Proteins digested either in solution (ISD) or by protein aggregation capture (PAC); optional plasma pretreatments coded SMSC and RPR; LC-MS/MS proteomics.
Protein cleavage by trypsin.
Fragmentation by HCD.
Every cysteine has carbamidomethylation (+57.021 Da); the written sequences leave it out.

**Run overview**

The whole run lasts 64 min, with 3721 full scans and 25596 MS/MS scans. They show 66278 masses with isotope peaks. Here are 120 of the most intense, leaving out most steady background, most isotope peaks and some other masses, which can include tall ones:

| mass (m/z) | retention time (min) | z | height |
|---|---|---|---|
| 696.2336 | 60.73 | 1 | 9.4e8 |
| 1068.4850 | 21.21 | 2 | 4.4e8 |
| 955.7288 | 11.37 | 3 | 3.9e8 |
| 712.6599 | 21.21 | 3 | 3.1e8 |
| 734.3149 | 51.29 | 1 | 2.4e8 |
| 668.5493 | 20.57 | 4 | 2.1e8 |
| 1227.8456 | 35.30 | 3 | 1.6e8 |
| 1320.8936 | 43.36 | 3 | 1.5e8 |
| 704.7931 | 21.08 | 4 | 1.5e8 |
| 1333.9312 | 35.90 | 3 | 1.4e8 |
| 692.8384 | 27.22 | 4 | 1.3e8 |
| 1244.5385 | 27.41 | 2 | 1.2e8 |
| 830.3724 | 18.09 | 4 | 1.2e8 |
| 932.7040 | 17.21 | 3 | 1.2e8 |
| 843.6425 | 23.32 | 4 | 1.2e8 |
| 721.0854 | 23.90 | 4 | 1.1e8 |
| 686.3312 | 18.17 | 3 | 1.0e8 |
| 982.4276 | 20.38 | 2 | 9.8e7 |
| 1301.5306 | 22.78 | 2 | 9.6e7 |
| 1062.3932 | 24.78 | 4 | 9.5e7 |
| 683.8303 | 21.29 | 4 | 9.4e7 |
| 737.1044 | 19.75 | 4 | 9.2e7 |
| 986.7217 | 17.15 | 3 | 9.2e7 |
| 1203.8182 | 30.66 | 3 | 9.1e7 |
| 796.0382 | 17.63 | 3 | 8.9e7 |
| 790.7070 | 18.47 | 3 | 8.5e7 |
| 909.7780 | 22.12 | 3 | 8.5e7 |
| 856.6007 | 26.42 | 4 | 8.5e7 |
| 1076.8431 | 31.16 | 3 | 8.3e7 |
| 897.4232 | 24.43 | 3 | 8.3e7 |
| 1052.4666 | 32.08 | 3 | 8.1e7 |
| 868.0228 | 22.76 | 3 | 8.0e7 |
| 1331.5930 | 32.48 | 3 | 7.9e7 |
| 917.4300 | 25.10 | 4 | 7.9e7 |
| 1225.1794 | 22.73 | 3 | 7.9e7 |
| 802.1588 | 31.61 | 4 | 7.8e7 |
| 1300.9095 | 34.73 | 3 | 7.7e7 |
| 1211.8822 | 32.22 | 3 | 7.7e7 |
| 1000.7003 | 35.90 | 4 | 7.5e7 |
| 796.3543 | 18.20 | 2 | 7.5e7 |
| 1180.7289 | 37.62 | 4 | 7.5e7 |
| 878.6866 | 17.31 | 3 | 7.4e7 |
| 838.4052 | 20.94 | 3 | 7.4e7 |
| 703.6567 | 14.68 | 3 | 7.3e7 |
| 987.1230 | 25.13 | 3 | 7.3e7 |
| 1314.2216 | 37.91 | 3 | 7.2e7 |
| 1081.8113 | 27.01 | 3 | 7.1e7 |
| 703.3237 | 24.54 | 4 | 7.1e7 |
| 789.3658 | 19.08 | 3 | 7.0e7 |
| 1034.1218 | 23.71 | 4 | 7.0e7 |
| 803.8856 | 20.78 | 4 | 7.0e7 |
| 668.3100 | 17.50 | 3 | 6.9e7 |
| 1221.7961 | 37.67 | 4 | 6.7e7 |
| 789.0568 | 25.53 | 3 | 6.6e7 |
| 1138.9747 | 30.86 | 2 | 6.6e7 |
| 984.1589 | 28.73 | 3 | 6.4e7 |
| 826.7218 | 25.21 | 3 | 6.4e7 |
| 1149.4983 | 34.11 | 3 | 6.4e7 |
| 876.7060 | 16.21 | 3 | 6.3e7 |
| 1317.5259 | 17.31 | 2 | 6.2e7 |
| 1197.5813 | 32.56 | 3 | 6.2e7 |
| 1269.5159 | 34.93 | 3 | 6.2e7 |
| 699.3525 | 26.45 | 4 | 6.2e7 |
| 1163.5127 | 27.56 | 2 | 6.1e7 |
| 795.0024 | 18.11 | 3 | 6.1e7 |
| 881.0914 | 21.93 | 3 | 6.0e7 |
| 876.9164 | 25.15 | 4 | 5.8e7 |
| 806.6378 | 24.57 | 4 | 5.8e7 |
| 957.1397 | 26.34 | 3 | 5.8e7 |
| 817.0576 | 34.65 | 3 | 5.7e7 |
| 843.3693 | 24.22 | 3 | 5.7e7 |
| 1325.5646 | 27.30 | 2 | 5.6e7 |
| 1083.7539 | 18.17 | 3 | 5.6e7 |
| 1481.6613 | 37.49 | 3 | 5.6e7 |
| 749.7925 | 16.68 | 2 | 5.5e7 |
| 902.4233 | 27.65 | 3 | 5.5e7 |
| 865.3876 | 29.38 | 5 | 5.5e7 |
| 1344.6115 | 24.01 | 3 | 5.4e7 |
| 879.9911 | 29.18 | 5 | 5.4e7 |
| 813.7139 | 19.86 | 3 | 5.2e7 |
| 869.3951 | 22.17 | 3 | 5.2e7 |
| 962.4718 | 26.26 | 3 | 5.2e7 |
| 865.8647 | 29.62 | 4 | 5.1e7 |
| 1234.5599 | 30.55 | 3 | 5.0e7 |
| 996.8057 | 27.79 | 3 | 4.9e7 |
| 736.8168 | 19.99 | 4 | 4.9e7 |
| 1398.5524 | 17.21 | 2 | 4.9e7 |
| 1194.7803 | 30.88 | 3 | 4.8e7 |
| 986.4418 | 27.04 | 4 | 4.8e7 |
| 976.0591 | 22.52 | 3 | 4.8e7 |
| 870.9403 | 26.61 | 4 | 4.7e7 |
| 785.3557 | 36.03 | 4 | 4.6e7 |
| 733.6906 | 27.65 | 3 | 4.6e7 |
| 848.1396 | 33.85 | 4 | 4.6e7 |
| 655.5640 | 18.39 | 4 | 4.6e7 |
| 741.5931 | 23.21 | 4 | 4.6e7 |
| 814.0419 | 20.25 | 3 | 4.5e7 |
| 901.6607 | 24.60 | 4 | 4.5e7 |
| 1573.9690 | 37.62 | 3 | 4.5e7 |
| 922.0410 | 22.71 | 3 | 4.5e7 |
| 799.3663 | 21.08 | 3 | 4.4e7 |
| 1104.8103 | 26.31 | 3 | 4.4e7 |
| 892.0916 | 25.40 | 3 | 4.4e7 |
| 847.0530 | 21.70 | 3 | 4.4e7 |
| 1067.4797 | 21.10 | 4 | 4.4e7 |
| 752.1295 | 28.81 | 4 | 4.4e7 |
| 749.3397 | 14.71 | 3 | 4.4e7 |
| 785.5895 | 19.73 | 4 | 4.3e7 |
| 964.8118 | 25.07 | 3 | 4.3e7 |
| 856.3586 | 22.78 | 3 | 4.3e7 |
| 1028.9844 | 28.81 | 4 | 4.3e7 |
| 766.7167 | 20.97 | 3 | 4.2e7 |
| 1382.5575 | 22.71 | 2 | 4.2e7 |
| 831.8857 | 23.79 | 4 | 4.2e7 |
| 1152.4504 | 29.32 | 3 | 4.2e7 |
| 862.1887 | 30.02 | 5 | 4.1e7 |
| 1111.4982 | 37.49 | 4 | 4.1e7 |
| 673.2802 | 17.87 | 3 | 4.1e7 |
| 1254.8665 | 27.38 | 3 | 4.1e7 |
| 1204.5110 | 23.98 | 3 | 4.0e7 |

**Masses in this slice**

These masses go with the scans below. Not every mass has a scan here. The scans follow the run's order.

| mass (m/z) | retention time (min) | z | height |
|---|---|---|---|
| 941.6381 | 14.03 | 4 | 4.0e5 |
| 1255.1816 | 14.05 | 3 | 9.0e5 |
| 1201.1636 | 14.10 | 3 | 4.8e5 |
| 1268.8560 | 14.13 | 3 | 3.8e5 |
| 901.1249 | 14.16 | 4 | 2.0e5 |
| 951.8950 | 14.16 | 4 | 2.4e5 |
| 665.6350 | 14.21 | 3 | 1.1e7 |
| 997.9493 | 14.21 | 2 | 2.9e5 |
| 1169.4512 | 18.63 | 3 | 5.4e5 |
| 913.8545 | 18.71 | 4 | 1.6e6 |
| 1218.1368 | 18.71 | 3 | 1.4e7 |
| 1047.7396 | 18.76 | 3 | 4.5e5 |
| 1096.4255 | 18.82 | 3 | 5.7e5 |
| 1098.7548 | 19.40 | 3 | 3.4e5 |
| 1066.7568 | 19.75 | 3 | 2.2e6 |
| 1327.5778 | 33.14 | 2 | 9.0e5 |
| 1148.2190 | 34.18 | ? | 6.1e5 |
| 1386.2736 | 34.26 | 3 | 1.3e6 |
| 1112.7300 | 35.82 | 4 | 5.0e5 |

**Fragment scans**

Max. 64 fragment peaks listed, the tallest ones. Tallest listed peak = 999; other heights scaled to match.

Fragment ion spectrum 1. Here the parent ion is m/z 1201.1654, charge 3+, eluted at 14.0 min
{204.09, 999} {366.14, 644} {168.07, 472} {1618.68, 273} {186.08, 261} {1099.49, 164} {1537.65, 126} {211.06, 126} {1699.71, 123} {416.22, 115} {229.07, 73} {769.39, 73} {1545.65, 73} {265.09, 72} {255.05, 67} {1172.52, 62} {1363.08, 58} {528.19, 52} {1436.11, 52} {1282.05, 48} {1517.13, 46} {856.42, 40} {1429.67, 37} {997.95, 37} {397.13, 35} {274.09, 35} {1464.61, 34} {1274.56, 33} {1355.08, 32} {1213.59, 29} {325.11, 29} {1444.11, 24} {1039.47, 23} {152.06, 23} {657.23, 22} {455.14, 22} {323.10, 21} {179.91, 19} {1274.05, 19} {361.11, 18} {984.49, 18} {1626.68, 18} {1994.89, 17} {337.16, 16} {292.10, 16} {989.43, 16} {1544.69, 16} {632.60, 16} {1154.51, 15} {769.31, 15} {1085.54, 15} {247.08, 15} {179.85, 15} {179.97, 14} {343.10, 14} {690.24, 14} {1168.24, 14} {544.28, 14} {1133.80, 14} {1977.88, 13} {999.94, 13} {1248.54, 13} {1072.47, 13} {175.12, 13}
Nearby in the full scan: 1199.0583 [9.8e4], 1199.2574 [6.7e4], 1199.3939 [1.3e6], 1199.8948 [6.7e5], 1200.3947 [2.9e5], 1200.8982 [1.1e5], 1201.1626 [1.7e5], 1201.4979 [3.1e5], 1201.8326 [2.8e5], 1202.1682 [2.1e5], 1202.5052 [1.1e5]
Matched peaks: y(1) +R = 175.12, y(4) +PGS = 416.22, y(5) +Q = 544.28, y(7) +PQ = 769.39, y(8) +S = 856.42, y(9) +Q = 984.49, y(10) +T = 1085.54, y(11) +Q = 1213.59, y(13) +SE = 1429.67, y(14) +D = 1544.69, b(3) +AQH = 337.16, oxonium HexNAc-2H2O = 168.07, oxonium HexNAc-H2O = 186.08, oxonium HexNAc = 204.09, oxonium HexHexNAc = 366.14, oxonium Hex2HexNAc = 528.19, Y0++ = 997.95, Y1++ = 1099.49, Y1+Fuc++ = 1172.52, Y2+Fuc++ = 1274.05, Y3++ = 1282.05, Y4++ = 1363.08, Y5++ = 1444.11, Y0 = 1994.89, Y2+Fuc++ isotope = 1274.56
Top hit: AQHNDSEQTQSPQQPGSR, glycosylated (about 1607 Da of glycan, composition uncertain)
Est. probability: 90%

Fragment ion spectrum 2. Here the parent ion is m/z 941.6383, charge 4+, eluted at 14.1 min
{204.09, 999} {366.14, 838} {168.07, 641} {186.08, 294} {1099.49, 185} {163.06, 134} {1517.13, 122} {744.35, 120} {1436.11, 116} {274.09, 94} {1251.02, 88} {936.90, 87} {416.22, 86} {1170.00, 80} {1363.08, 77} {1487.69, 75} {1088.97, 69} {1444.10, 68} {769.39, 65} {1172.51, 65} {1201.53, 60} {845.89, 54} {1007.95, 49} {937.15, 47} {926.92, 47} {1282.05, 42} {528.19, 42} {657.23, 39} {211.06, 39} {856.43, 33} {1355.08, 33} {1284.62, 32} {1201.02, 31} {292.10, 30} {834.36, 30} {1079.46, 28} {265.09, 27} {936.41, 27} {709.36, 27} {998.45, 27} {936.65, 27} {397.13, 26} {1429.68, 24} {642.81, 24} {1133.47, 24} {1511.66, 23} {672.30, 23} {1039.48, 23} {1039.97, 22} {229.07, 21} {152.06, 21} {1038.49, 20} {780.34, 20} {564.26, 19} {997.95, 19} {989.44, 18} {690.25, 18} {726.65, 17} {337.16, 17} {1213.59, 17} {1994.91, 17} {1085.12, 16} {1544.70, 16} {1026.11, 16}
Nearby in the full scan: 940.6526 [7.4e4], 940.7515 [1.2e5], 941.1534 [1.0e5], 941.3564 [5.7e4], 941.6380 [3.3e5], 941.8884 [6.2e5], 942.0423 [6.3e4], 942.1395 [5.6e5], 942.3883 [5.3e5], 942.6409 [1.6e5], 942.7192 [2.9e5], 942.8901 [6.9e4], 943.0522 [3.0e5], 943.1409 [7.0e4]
Matched peaks: y(4) = 416.22, y(7) +PQQ = 769.39, y(8) +S = 856.43, y(11) +QTQ = 1213.59, y(14) +DSE = 1544.70, b(3) +AQH = 337.16, oxonium HexNAc-2H2O = 168.07, oxonium HexNAc-H2O = 186.08, oxonium HexNAc = 204.09, oxonium HexHexNAc = 366.14, oxonium Hex2HexNAc = 528.19, Y0++ = 997.95, Y1++ = 1099.49, Y1+Fuc++ = 1172.51, Y2++ = 1201.02, Y3++ = 1282.05, Y4++ = 1363.08, Y5++ = 1444.10, Y0 = 1994.91, Y0++ isotope = 998.45, Y2++ isotope = 1201.53
Top hit: AQHNDSEQTQSPQQPGSR carrying about 1769 Da of N-glycan of unsettled composition
Est. probability: 90%

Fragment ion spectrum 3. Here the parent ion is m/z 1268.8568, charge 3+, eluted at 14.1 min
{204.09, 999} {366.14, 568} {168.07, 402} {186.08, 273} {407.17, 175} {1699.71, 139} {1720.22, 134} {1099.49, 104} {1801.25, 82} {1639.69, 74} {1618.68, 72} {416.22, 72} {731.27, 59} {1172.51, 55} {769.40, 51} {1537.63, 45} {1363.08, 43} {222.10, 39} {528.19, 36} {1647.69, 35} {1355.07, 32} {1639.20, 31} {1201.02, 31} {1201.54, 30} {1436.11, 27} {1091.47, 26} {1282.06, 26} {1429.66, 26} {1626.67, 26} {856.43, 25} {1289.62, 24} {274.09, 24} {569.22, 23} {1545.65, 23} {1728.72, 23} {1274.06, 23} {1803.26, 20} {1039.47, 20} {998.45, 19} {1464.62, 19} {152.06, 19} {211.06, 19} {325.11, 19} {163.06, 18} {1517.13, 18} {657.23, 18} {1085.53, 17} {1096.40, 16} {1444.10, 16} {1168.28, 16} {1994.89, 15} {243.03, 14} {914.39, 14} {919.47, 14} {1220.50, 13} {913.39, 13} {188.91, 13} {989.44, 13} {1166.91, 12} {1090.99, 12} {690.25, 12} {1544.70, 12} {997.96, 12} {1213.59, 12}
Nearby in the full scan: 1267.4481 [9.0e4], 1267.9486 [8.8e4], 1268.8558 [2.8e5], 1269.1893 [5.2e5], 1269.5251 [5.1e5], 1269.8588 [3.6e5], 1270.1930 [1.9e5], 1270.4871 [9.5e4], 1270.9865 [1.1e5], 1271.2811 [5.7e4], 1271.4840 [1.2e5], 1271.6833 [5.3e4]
Matched peaks: y(4) = 416.22, y(7) +PQQ = 769.40, y(8) +S = 856.43, y(10) +TQ = 1085.53, y(11) +Q = 1213.59, y(13) +SE = 1429.66, y(14) +D = 1544.70, oxonium HexNAc-2H2O = 168.07, oxonium HexNAc-H2O = 186.08, oxonium HexNAc = 204.09, oxonium HexHexNAc = 366.14, oxonium Hex2HexNAc = 528.19, Y0++ = 997.96, Y1++ = 1099.49, Y1+Fuc++ = 1172.51, Y2++ = 1201.02, Y2+Fuc++ = 1274.06, Y3++ = 1282.06, Y4++ = 1363.08, Y5++ = 1444.10, Y0 = 1994.89, Y0++ isotope = 998.45
Top hit: AQHN(+1809.67)DSEQTQSPQQPGSR
Est. probability: 90%

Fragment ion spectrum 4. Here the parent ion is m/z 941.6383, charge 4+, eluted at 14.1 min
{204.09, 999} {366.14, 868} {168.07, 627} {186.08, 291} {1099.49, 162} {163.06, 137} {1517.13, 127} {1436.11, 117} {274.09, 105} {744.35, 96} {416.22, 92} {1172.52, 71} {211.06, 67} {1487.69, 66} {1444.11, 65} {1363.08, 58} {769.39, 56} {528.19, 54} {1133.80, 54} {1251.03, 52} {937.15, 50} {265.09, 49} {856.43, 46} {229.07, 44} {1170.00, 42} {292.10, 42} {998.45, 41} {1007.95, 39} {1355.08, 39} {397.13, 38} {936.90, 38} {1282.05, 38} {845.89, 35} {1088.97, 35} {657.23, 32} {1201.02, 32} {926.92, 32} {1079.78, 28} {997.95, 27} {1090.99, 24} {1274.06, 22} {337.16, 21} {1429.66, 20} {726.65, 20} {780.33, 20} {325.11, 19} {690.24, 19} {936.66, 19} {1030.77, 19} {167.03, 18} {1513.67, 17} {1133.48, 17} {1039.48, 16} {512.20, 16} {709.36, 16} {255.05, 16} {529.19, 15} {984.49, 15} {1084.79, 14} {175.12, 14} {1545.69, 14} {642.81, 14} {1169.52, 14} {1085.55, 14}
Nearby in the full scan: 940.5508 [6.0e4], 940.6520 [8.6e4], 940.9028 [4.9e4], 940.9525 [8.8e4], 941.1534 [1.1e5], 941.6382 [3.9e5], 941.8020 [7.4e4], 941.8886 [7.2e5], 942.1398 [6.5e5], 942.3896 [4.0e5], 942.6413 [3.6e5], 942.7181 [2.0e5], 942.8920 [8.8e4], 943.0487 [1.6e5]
Matched peaks: y(1) +R = 175.12, y(4) +PGS = 416.22, y(7) +PQQ = 769.39, y(8) +S = 856.43, y(9) +Q = 984.49, y(13) = 1429.66, b(3) +AQH = 337.16, oxonium HexNAc-2H2O = 168.07, oxonium HexNAc-H2O = 186.08, oxonium HexNAc = 204.09, oxonium HexHexNAc = 366.14, oxonium HexHexNAcFuc = 512.20, oxonium Hex2HexNAc = 528.19, Y0++ = 997.95, Y1++ = 1099.49, Y1+Fuc++ = 1172.52, Y2++ = 1201.02, Y2+Fuc++ = 1274.06, Y3++ = 1282.05, Y4++ = 1363.08, Y5++ = 1444.11, Y0++ isotope = 998.45
Top hit: AQHNDSEQTQSPQQPGSR plus an N-glycan near 1769 Da; its composition is open
Est. probability: 90%

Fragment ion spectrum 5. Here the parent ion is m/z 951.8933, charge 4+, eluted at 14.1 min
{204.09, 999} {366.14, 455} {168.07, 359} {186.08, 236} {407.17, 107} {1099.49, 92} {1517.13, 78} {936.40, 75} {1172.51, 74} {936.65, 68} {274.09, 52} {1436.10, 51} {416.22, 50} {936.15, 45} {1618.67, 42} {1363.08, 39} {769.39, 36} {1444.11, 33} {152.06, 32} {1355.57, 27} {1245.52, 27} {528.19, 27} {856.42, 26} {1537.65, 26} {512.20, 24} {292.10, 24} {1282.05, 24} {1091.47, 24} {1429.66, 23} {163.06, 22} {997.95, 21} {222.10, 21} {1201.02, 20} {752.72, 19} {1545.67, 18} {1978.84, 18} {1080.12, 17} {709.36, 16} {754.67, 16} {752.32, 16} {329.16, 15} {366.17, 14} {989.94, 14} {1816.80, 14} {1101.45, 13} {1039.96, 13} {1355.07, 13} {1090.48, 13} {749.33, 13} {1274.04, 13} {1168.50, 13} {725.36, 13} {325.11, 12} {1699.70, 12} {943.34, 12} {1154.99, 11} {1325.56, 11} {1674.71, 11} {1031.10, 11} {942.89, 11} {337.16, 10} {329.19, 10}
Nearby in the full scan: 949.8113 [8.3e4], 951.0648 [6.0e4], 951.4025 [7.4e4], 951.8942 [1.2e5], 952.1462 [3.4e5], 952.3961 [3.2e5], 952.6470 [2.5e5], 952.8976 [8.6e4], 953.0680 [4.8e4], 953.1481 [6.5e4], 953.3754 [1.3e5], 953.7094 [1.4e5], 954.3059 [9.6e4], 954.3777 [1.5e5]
Matched peaks: y(4) = 416.22, y(7) +PQQ = 769.39, y(8) +S = 856.42, y(13) = 1429.66, b(3) +AQH = 337.16, oxonium HexNAc-2H2O = 168.07, oxonium HexNAc-H2O = 186.08, oxonium HexNAc = 204.09, oxonium HexHexNAc = 366.14, oxonium HexHexNAcFuc = 512.20, oxonium Hex2HexNAc = 528.19, Y0++ = 997.95, Y1++ = 1099.49, Y1+Fuc++ = 1172.51, Y2++ = 1201.02, Y2+Fuc++ = 1274.04, Y3++ = 1282.05, Y4++ = 1363.08, Y5++ = 1444.11
Top hit: AQHNDSEQTQSPQQPGSR plus an N-glycan near 1810 Da; its composition is open
Est. probability: 90%

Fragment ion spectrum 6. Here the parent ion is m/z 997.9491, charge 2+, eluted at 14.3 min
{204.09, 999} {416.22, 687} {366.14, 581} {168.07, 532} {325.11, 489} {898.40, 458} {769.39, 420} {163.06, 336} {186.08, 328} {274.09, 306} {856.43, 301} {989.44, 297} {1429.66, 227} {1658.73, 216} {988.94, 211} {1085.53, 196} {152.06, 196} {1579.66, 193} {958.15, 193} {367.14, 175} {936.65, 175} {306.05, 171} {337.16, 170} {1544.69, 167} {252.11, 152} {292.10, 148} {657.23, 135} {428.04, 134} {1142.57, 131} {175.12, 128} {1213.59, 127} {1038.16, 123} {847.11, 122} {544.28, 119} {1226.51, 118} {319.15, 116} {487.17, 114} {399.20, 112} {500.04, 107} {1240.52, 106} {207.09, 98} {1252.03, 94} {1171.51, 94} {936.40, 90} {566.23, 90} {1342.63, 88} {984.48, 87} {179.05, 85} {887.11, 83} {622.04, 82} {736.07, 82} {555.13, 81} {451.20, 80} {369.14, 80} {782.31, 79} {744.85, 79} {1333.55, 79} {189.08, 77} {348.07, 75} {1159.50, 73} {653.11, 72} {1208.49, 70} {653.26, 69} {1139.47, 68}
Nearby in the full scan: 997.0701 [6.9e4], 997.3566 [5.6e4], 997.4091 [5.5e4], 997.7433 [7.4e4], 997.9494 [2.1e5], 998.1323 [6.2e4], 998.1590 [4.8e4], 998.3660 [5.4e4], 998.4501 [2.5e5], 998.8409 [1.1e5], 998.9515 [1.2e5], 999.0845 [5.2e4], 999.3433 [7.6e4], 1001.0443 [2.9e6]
Matched peaks: y(1) +R = 175.12, y(4) +PGS = 416.22, y(5) +Q = 544.28, y(7) +PQ = 769.39, y(8) +S = 856.43, y(9) +Q = 984.48, y(10) +T = 1085.53, y(11) +Q = 1213.59, y(12) +E = 1342.63, y(13) +S = 1429.66, y(14) +D = 1544.69, y(15) +N = 1658.73, y(16)++ +H = 898.40, b(3) +AQH = 337.16, b(4) +N = 451.20, b(5) +D = 566.23, b(6) +S = 653.26, b(7) +E = 782.31, b(10) +QTQ = 1139.47, b(11) +S = 1226.51, b(14) +PQQ = 1579.66, y(4)-NH3 = 399.20, b(3)-H2O = 319.15, b(11)-H2O = 1208.49, precursor-H2O++ = 988.94, precursor-NH3++ = 989.44, int(HN) = 252.11, int(HND) = 367.14
Top hit: AQHNDSEQTQSPQQPGSR
Est. probability: 99%

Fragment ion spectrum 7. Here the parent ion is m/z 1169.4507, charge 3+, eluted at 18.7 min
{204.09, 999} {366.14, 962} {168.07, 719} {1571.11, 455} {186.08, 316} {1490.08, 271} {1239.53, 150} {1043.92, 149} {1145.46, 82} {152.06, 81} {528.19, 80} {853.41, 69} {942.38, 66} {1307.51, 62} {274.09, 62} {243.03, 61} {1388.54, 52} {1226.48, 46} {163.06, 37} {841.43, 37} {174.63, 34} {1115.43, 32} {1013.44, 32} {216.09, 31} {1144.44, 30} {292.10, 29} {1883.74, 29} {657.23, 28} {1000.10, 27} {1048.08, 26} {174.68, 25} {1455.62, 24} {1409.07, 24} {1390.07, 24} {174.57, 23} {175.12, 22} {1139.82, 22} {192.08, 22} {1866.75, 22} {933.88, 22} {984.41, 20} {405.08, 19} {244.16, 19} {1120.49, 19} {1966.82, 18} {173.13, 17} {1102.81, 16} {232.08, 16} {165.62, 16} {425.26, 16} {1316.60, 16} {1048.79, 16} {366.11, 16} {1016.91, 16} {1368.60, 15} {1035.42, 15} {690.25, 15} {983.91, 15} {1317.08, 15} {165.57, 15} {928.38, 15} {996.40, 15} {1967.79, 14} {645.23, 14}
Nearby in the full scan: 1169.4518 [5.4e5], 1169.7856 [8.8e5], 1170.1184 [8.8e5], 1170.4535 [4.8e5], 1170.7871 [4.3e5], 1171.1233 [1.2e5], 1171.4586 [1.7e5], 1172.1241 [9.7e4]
Matched peaks: y(1) +R = 175.12, y(3) +HL = 425.26, y(7) = 853.41, y(8) +C = 1013.44, y(10) +PE = 1239.53, b(6) = 645.23, oxonium HexNAc-2H2O = 168.07, oxonium HexNAc-H2O = 186.08, oxonium HexNAc = 204.09, oxonium HexHexNAc = 366.14, oxonium Hex2HexNAc = 528.19, Y0++ = 942.38, Y1++ = 1043.92, Y2++ = 1145.46, Y3++ = 1226.48, Y4++ = 1307.51, Y5++ = 1388.54, Y0 = 1883.74
Top hit: GPNCSEPECPGNCHLR with an N-glycan of about 1623 Da, composition not settled
Est. probability: 90%

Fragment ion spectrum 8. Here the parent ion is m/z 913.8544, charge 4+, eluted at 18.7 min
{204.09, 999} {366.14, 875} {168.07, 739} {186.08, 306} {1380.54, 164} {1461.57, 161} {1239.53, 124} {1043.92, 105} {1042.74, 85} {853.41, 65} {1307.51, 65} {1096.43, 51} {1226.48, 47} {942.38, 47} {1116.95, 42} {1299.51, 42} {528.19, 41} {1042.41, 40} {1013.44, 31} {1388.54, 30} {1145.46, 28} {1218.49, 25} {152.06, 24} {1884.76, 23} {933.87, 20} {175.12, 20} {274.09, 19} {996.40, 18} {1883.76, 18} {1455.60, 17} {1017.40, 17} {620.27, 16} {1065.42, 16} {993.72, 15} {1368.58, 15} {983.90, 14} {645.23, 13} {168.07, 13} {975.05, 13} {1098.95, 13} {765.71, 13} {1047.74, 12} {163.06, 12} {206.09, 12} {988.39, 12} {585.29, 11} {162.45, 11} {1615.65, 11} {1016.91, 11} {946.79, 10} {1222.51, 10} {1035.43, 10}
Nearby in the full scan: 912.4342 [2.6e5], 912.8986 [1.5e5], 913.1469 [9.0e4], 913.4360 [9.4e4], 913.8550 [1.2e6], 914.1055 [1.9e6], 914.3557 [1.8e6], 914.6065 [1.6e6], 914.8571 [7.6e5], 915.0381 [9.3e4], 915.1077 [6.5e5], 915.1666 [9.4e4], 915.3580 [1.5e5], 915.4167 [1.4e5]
Matched peaks: y(1) +R = 175.12, y(4) +CHL = 585.29, y(7) +PGN = 853.41, y(8) +C = 1013.44, y(10) +PE = 1239.53, y(10)++ = 620.27, y(11) +E = 1368.58, y(12) +S = 1455.60, y(13) +C = 1615.65, b(6) = 645.23, y(10)-NH3 = 1222.51, oxonium HexNAc-2H2O = 168.07, oxonium HexNAc-H2O = 186.08, oxonium HexNAc = 204.09, oxonium HexHexNAc = 366.14, oxonium Hex2HexNAc = 528.19, Y0++ = 942.38, Y1++ = 1043.92, Y1+Fuc++ = 1116.95, Y2++ = 1145.46, Y2+Fuc++ = 1218.49, Y3++ = 1226.48, Y4++ = 1307.51, Y5++ = 1388.54, Y0 = 1883.76, Y0 isotope = 1884.76
Top hit: GPN(+1768.64)CSEPECPGNCHLR
Est. probability: 90%

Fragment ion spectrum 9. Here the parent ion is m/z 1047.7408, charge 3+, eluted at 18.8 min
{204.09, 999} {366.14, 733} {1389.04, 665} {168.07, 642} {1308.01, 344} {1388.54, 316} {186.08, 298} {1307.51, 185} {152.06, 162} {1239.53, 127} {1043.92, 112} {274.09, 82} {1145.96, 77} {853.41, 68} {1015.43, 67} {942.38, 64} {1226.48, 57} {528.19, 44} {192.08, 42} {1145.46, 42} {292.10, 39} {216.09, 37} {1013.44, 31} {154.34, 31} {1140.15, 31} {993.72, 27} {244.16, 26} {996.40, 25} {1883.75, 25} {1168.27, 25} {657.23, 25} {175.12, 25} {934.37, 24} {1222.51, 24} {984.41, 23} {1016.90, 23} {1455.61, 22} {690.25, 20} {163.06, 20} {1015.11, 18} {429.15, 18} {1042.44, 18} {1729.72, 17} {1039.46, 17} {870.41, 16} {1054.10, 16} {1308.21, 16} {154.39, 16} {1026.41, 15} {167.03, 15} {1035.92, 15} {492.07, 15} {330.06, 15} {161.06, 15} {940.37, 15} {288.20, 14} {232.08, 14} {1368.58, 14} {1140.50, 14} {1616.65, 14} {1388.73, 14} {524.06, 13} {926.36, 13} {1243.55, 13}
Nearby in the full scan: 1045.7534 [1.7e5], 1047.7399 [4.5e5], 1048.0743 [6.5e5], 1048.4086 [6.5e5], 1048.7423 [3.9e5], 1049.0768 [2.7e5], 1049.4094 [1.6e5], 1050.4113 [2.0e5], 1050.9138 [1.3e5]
Matched peaks: y(1) +R = 175.12, y(2) +L = 288.20, y(7) = 853.41, y(8) +C = 1013.44, y(10) +PE = 1239.53, y(11) +E = 1368.58, y(12) +S = 1455.61, b(4) = 429.15, y(8)-NH3 = 996.40, y(10)-NH3 = 1222.51, oxonium HexNAc-2H2O = 168.07, oxonium HexNAc-H2O = 186.08, oxonium HexNAc = 204.09, oxonium HexHexNAc = 366.14, oxonium Hex2HexNAc = 528.19, Y0++ = 942.38, Y1++ = 1043.92, Y2++ = 1145.46, Y3++ = 1226.48, Y4++ = 1307.51, Y5++ = 1388.54, Y0 = 1883.75, Y2++ isotope = 1145.96, Y4++ isotope = 1308.01, Y5++ isotope = 1389.04
Top hit: GPNCSEPECPGNCHLR with an N-glycan of about 1257 Da, composition not settled
Est. probability: 90%

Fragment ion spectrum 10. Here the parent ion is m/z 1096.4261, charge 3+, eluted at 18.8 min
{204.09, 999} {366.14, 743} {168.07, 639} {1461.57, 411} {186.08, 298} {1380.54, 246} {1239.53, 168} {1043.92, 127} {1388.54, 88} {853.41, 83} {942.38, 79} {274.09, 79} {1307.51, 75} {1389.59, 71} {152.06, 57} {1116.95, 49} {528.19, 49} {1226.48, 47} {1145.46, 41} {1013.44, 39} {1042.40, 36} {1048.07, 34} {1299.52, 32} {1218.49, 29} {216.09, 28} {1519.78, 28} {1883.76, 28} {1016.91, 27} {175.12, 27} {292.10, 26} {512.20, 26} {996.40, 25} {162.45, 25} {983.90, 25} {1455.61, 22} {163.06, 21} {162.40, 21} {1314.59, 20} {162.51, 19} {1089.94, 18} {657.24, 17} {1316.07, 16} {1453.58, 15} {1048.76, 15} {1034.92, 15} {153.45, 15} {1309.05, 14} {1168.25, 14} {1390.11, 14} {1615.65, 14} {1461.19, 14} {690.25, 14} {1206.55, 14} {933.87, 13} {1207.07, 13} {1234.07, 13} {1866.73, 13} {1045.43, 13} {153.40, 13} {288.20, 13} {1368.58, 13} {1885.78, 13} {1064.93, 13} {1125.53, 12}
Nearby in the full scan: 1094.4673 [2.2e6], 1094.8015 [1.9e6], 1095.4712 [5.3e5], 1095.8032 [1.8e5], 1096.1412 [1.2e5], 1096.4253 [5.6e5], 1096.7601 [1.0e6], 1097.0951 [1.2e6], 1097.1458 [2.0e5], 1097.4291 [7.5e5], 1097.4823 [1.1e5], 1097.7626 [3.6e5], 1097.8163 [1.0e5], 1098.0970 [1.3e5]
Matched peaks: y(1) +R = 175.12, y(2) +L = 288.20, y(7) = 853.41, y(8) +C = 1013.44, y(10) +PE = 1239.53, y(11) +E = 1368.58, y(12) +S = 1455.61, y(13) +C = 1615.65, oxonium HexNAc-2H2O = 168.07, oxonium HexNAc-H2O = 186.08, oxonium HexNAc = 204.09, oxonium HexHexNAc = 366.14, oxonium HexHexNAcFuc = 512.20, oxonium Hex2HexNAc = 528.19, Y0++ = 942.38, Y1++ = 1043.92, Y1+Fuc++ = 1116.95, Y2++ = 1145.46, Y2+Fuc++ = 1218.49, Y3++ = 1226.48, Y4++ = 1307.51, Y5++ = 1388.54, Y0 = 1883.76
Top hit: GPNCSEPECPGNCHLR, glycosylated (about 1404 Da of glycan, composition uncertain)
Est. probability: 90%

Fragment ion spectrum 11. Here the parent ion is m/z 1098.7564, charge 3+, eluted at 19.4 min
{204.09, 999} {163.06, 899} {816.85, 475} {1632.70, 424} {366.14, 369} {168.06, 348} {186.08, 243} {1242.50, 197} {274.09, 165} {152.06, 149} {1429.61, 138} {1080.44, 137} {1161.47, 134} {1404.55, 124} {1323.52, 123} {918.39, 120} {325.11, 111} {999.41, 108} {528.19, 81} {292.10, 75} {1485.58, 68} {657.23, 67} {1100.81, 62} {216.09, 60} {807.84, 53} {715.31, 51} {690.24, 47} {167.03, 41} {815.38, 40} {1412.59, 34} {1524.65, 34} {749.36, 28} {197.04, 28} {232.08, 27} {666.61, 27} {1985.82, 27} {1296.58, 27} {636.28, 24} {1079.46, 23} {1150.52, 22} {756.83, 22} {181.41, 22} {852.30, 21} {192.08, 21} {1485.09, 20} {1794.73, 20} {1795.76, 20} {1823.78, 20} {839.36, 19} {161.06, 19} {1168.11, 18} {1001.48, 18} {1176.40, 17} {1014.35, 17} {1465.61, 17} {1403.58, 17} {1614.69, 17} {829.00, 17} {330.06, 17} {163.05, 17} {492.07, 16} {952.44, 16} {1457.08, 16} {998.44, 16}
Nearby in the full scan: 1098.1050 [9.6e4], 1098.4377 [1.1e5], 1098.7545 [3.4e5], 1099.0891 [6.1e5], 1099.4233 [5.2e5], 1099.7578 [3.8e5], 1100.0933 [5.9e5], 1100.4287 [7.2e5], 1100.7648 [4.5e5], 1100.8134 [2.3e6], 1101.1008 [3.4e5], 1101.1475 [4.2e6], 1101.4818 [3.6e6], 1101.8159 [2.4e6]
Matched peaks: nothing assigned
Top hit: no reliable match

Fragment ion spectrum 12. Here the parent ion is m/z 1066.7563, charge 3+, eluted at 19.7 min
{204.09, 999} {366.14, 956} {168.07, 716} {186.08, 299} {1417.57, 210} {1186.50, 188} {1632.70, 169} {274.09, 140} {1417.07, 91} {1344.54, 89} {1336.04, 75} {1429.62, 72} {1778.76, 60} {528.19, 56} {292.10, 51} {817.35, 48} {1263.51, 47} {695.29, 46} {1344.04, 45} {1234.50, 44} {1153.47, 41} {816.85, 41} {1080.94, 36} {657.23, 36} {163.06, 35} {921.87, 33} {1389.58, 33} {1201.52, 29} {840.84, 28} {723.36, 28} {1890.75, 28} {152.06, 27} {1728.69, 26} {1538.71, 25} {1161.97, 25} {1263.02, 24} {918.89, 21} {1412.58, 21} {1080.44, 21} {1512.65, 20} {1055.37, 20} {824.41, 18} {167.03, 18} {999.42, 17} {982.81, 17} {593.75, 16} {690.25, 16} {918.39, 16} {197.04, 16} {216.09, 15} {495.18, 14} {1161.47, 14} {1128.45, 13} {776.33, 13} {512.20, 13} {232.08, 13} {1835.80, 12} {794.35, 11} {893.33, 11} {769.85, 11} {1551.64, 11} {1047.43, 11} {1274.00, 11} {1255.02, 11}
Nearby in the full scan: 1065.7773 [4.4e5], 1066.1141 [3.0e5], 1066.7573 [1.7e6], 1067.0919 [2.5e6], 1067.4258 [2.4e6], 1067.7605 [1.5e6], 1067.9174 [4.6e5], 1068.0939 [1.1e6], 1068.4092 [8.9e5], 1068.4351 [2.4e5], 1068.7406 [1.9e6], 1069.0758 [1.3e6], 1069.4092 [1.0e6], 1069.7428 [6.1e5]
Matched peaks: nothing assigned
Top hit: unknown

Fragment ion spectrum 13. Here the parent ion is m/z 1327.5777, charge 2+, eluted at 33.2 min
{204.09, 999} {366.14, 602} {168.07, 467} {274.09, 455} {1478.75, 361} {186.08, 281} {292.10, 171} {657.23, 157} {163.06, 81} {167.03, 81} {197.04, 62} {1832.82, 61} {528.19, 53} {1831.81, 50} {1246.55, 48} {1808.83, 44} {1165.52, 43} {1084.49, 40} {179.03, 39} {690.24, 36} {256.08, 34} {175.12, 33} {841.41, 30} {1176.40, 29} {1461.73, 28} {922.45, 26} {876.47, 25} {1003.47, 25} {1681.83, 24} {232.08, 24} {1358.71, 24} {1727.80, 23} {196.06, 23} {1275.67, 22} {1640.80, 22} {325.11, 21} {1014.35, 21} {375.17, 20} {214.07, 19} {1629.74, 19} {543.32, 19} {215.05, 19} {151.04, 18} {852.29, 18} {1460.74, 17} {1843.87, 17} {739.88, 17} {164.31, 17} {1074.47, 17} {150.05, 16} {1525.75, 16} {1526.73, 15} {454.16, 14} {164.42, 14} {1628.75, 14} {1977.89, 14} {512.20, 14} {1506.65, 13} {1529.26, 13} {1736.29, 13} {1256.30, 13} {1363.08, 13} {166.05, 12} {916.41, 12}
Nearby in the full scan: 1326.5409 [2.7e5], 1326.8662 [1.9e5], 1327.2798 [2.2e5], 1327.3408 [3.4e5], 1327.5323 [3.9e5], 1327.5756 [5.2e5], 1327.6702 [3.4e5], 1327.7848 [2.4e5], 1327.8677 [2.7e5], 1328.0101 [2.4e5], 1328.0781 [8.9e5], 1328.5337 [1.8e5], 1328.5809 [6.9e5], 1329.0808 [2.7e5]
Matched peaks: y(1) +R = 175.12, b(3) +CTL = 375.17, oxonium HexNAc-2H2O = 168.07, oxonium HexNAc-H2O = 186.08, oxonium HexNAc = 204.09, oxonium HexHexNAc = 366.14, oxonium Hex2HexNAc = 528.19, Y1++ = 739.88, Y2++ = 841.41, Y3++ = 922.45, Y4++ = 1003.47, Y5++ = 1084.49, Y0 = 1275.67, Y1 = 1478.75, Y2 = 1681.83, Y3 = 1843.87
Top hit: CTLIDALNVTR plus an N-glycan near 1378 Da; its composition is open
Est. probability: 90%

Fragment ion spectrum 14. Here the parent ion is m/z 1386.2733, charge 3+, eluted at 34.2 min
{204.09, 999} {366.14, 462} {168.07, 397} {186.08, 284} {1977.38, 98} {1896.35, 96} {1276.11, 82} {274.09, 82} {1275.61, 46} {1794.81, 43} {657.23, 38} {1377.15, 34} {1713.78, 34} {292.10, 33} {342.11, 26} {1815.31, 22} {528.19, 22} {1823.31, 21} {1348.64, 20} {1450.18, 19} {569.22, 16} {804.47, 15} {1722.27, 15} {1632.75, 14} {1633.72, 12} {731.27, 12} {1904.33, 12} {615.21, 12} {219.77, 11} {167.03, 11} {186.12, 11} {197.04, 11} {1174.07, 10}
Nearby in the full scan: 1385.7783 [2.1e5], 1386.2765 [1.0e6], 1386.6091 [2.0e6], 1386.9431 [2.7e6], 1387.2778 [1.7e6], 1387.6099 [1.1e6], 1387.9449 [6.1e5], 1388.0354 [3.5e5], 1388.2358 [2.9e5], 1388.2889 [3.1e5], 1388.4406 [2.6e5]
Matched peaks: nothing assigned
Top hit: no confident match

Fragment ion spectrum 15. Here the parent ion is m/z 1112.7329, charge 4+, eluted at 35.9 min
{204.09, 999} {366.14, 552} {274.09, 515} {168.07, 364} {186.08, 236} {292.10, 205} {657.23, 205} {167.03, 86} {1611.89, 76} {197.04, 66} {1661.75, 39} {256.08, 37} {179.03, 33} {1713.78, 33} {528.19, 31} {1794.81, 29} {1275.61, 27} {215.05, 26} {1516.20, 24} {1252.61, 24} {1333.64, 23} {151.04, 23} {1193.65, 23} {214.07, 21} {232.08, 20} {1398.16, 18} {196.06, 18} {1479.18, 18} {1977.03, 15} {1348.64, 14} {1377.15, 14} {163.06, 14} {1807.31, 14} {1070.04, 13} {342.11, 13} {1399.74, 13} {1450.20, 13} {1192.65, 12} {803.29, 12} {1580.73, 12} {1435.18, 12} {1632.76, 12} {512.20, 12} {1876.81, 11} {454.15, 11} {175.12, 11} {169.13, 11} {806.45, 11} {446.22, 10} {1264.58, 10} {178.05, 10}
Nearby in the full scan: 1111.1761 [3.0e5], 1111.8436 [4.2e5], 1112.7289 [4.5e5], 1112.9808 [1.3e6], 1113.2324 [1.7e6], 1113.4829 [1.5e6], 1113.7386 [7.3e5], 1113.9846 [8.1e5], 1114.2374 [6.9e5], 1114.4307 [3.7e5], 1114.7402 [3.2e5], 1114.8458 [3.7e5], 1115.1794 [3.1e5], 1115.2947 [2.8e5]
Matched peaks: nothing assigned
Top hit: none found

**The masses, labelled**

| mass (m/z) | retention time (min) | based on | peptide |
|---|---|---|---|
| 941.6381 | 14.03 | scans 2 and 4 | AQHNDSEQTQSPQQPGSR, glycosylated (about 1769 Da of glycan, composition uncertain) |
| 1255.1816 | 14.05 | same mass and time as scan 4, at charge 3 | AQHNDSEQTQSPQQPGSR, glycosylated (about 1769 Da of glycan, composition uncertain) |
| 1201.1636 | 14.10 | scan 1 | AQHNDSEQTQSPQQPGSR, glycosylated (about 1607 Da of glycan, composition uncertain) |
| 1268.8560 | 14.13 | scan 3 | AQHN(+1809.67)DSEQTQSPQQPGSR |
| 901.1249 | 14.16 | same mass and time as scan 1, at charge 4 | AQHNDSEQTQSPQQPGSR, glycosylated (about 1607 Da of glycan, composition uncertain) |
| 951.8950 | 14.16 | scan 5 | AQHNDSEQTQSPQQPGSR carrying about 1810 Da of N-glycan of unsettled composition |
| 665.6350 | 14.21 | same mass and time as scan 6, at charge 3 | AQHNDSEQTQSPQQPGSR |
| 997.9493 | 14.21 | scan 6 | AQHNDSEQTQSPQQPGSR |
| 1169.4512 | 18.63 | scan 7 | GPNCSEPECPGNCHLR, glycosylated (about 1623 Da of glycan, composition uncertain) |
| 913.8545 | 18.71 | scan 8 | GPN(+1768.64)CSEPECPGNCHLR |
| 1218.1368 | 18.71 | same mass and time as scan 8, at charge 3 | GPN(+1768.64)CSEPECPGNCHLR |
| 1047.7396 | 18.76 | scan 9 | GPNCSEPECPGNCHLR plus an N-glycan near 1257 Da; its composition is open |
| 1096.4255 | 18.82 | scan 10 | GPNCSEPECPGNCHLR plus an N-glycan near 1404 Da; its composition is open |
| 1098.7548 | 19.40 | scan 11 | unknown |
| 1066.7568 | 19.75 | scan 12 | unknown |
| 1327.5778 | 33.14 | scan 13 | CTLIDALNVTR plus an N-glycan near 1378 Da; its composition is open |
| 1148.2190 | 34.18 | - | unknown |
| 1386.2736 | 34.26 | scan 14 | unknown |
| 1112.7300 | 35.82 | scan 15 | unknown |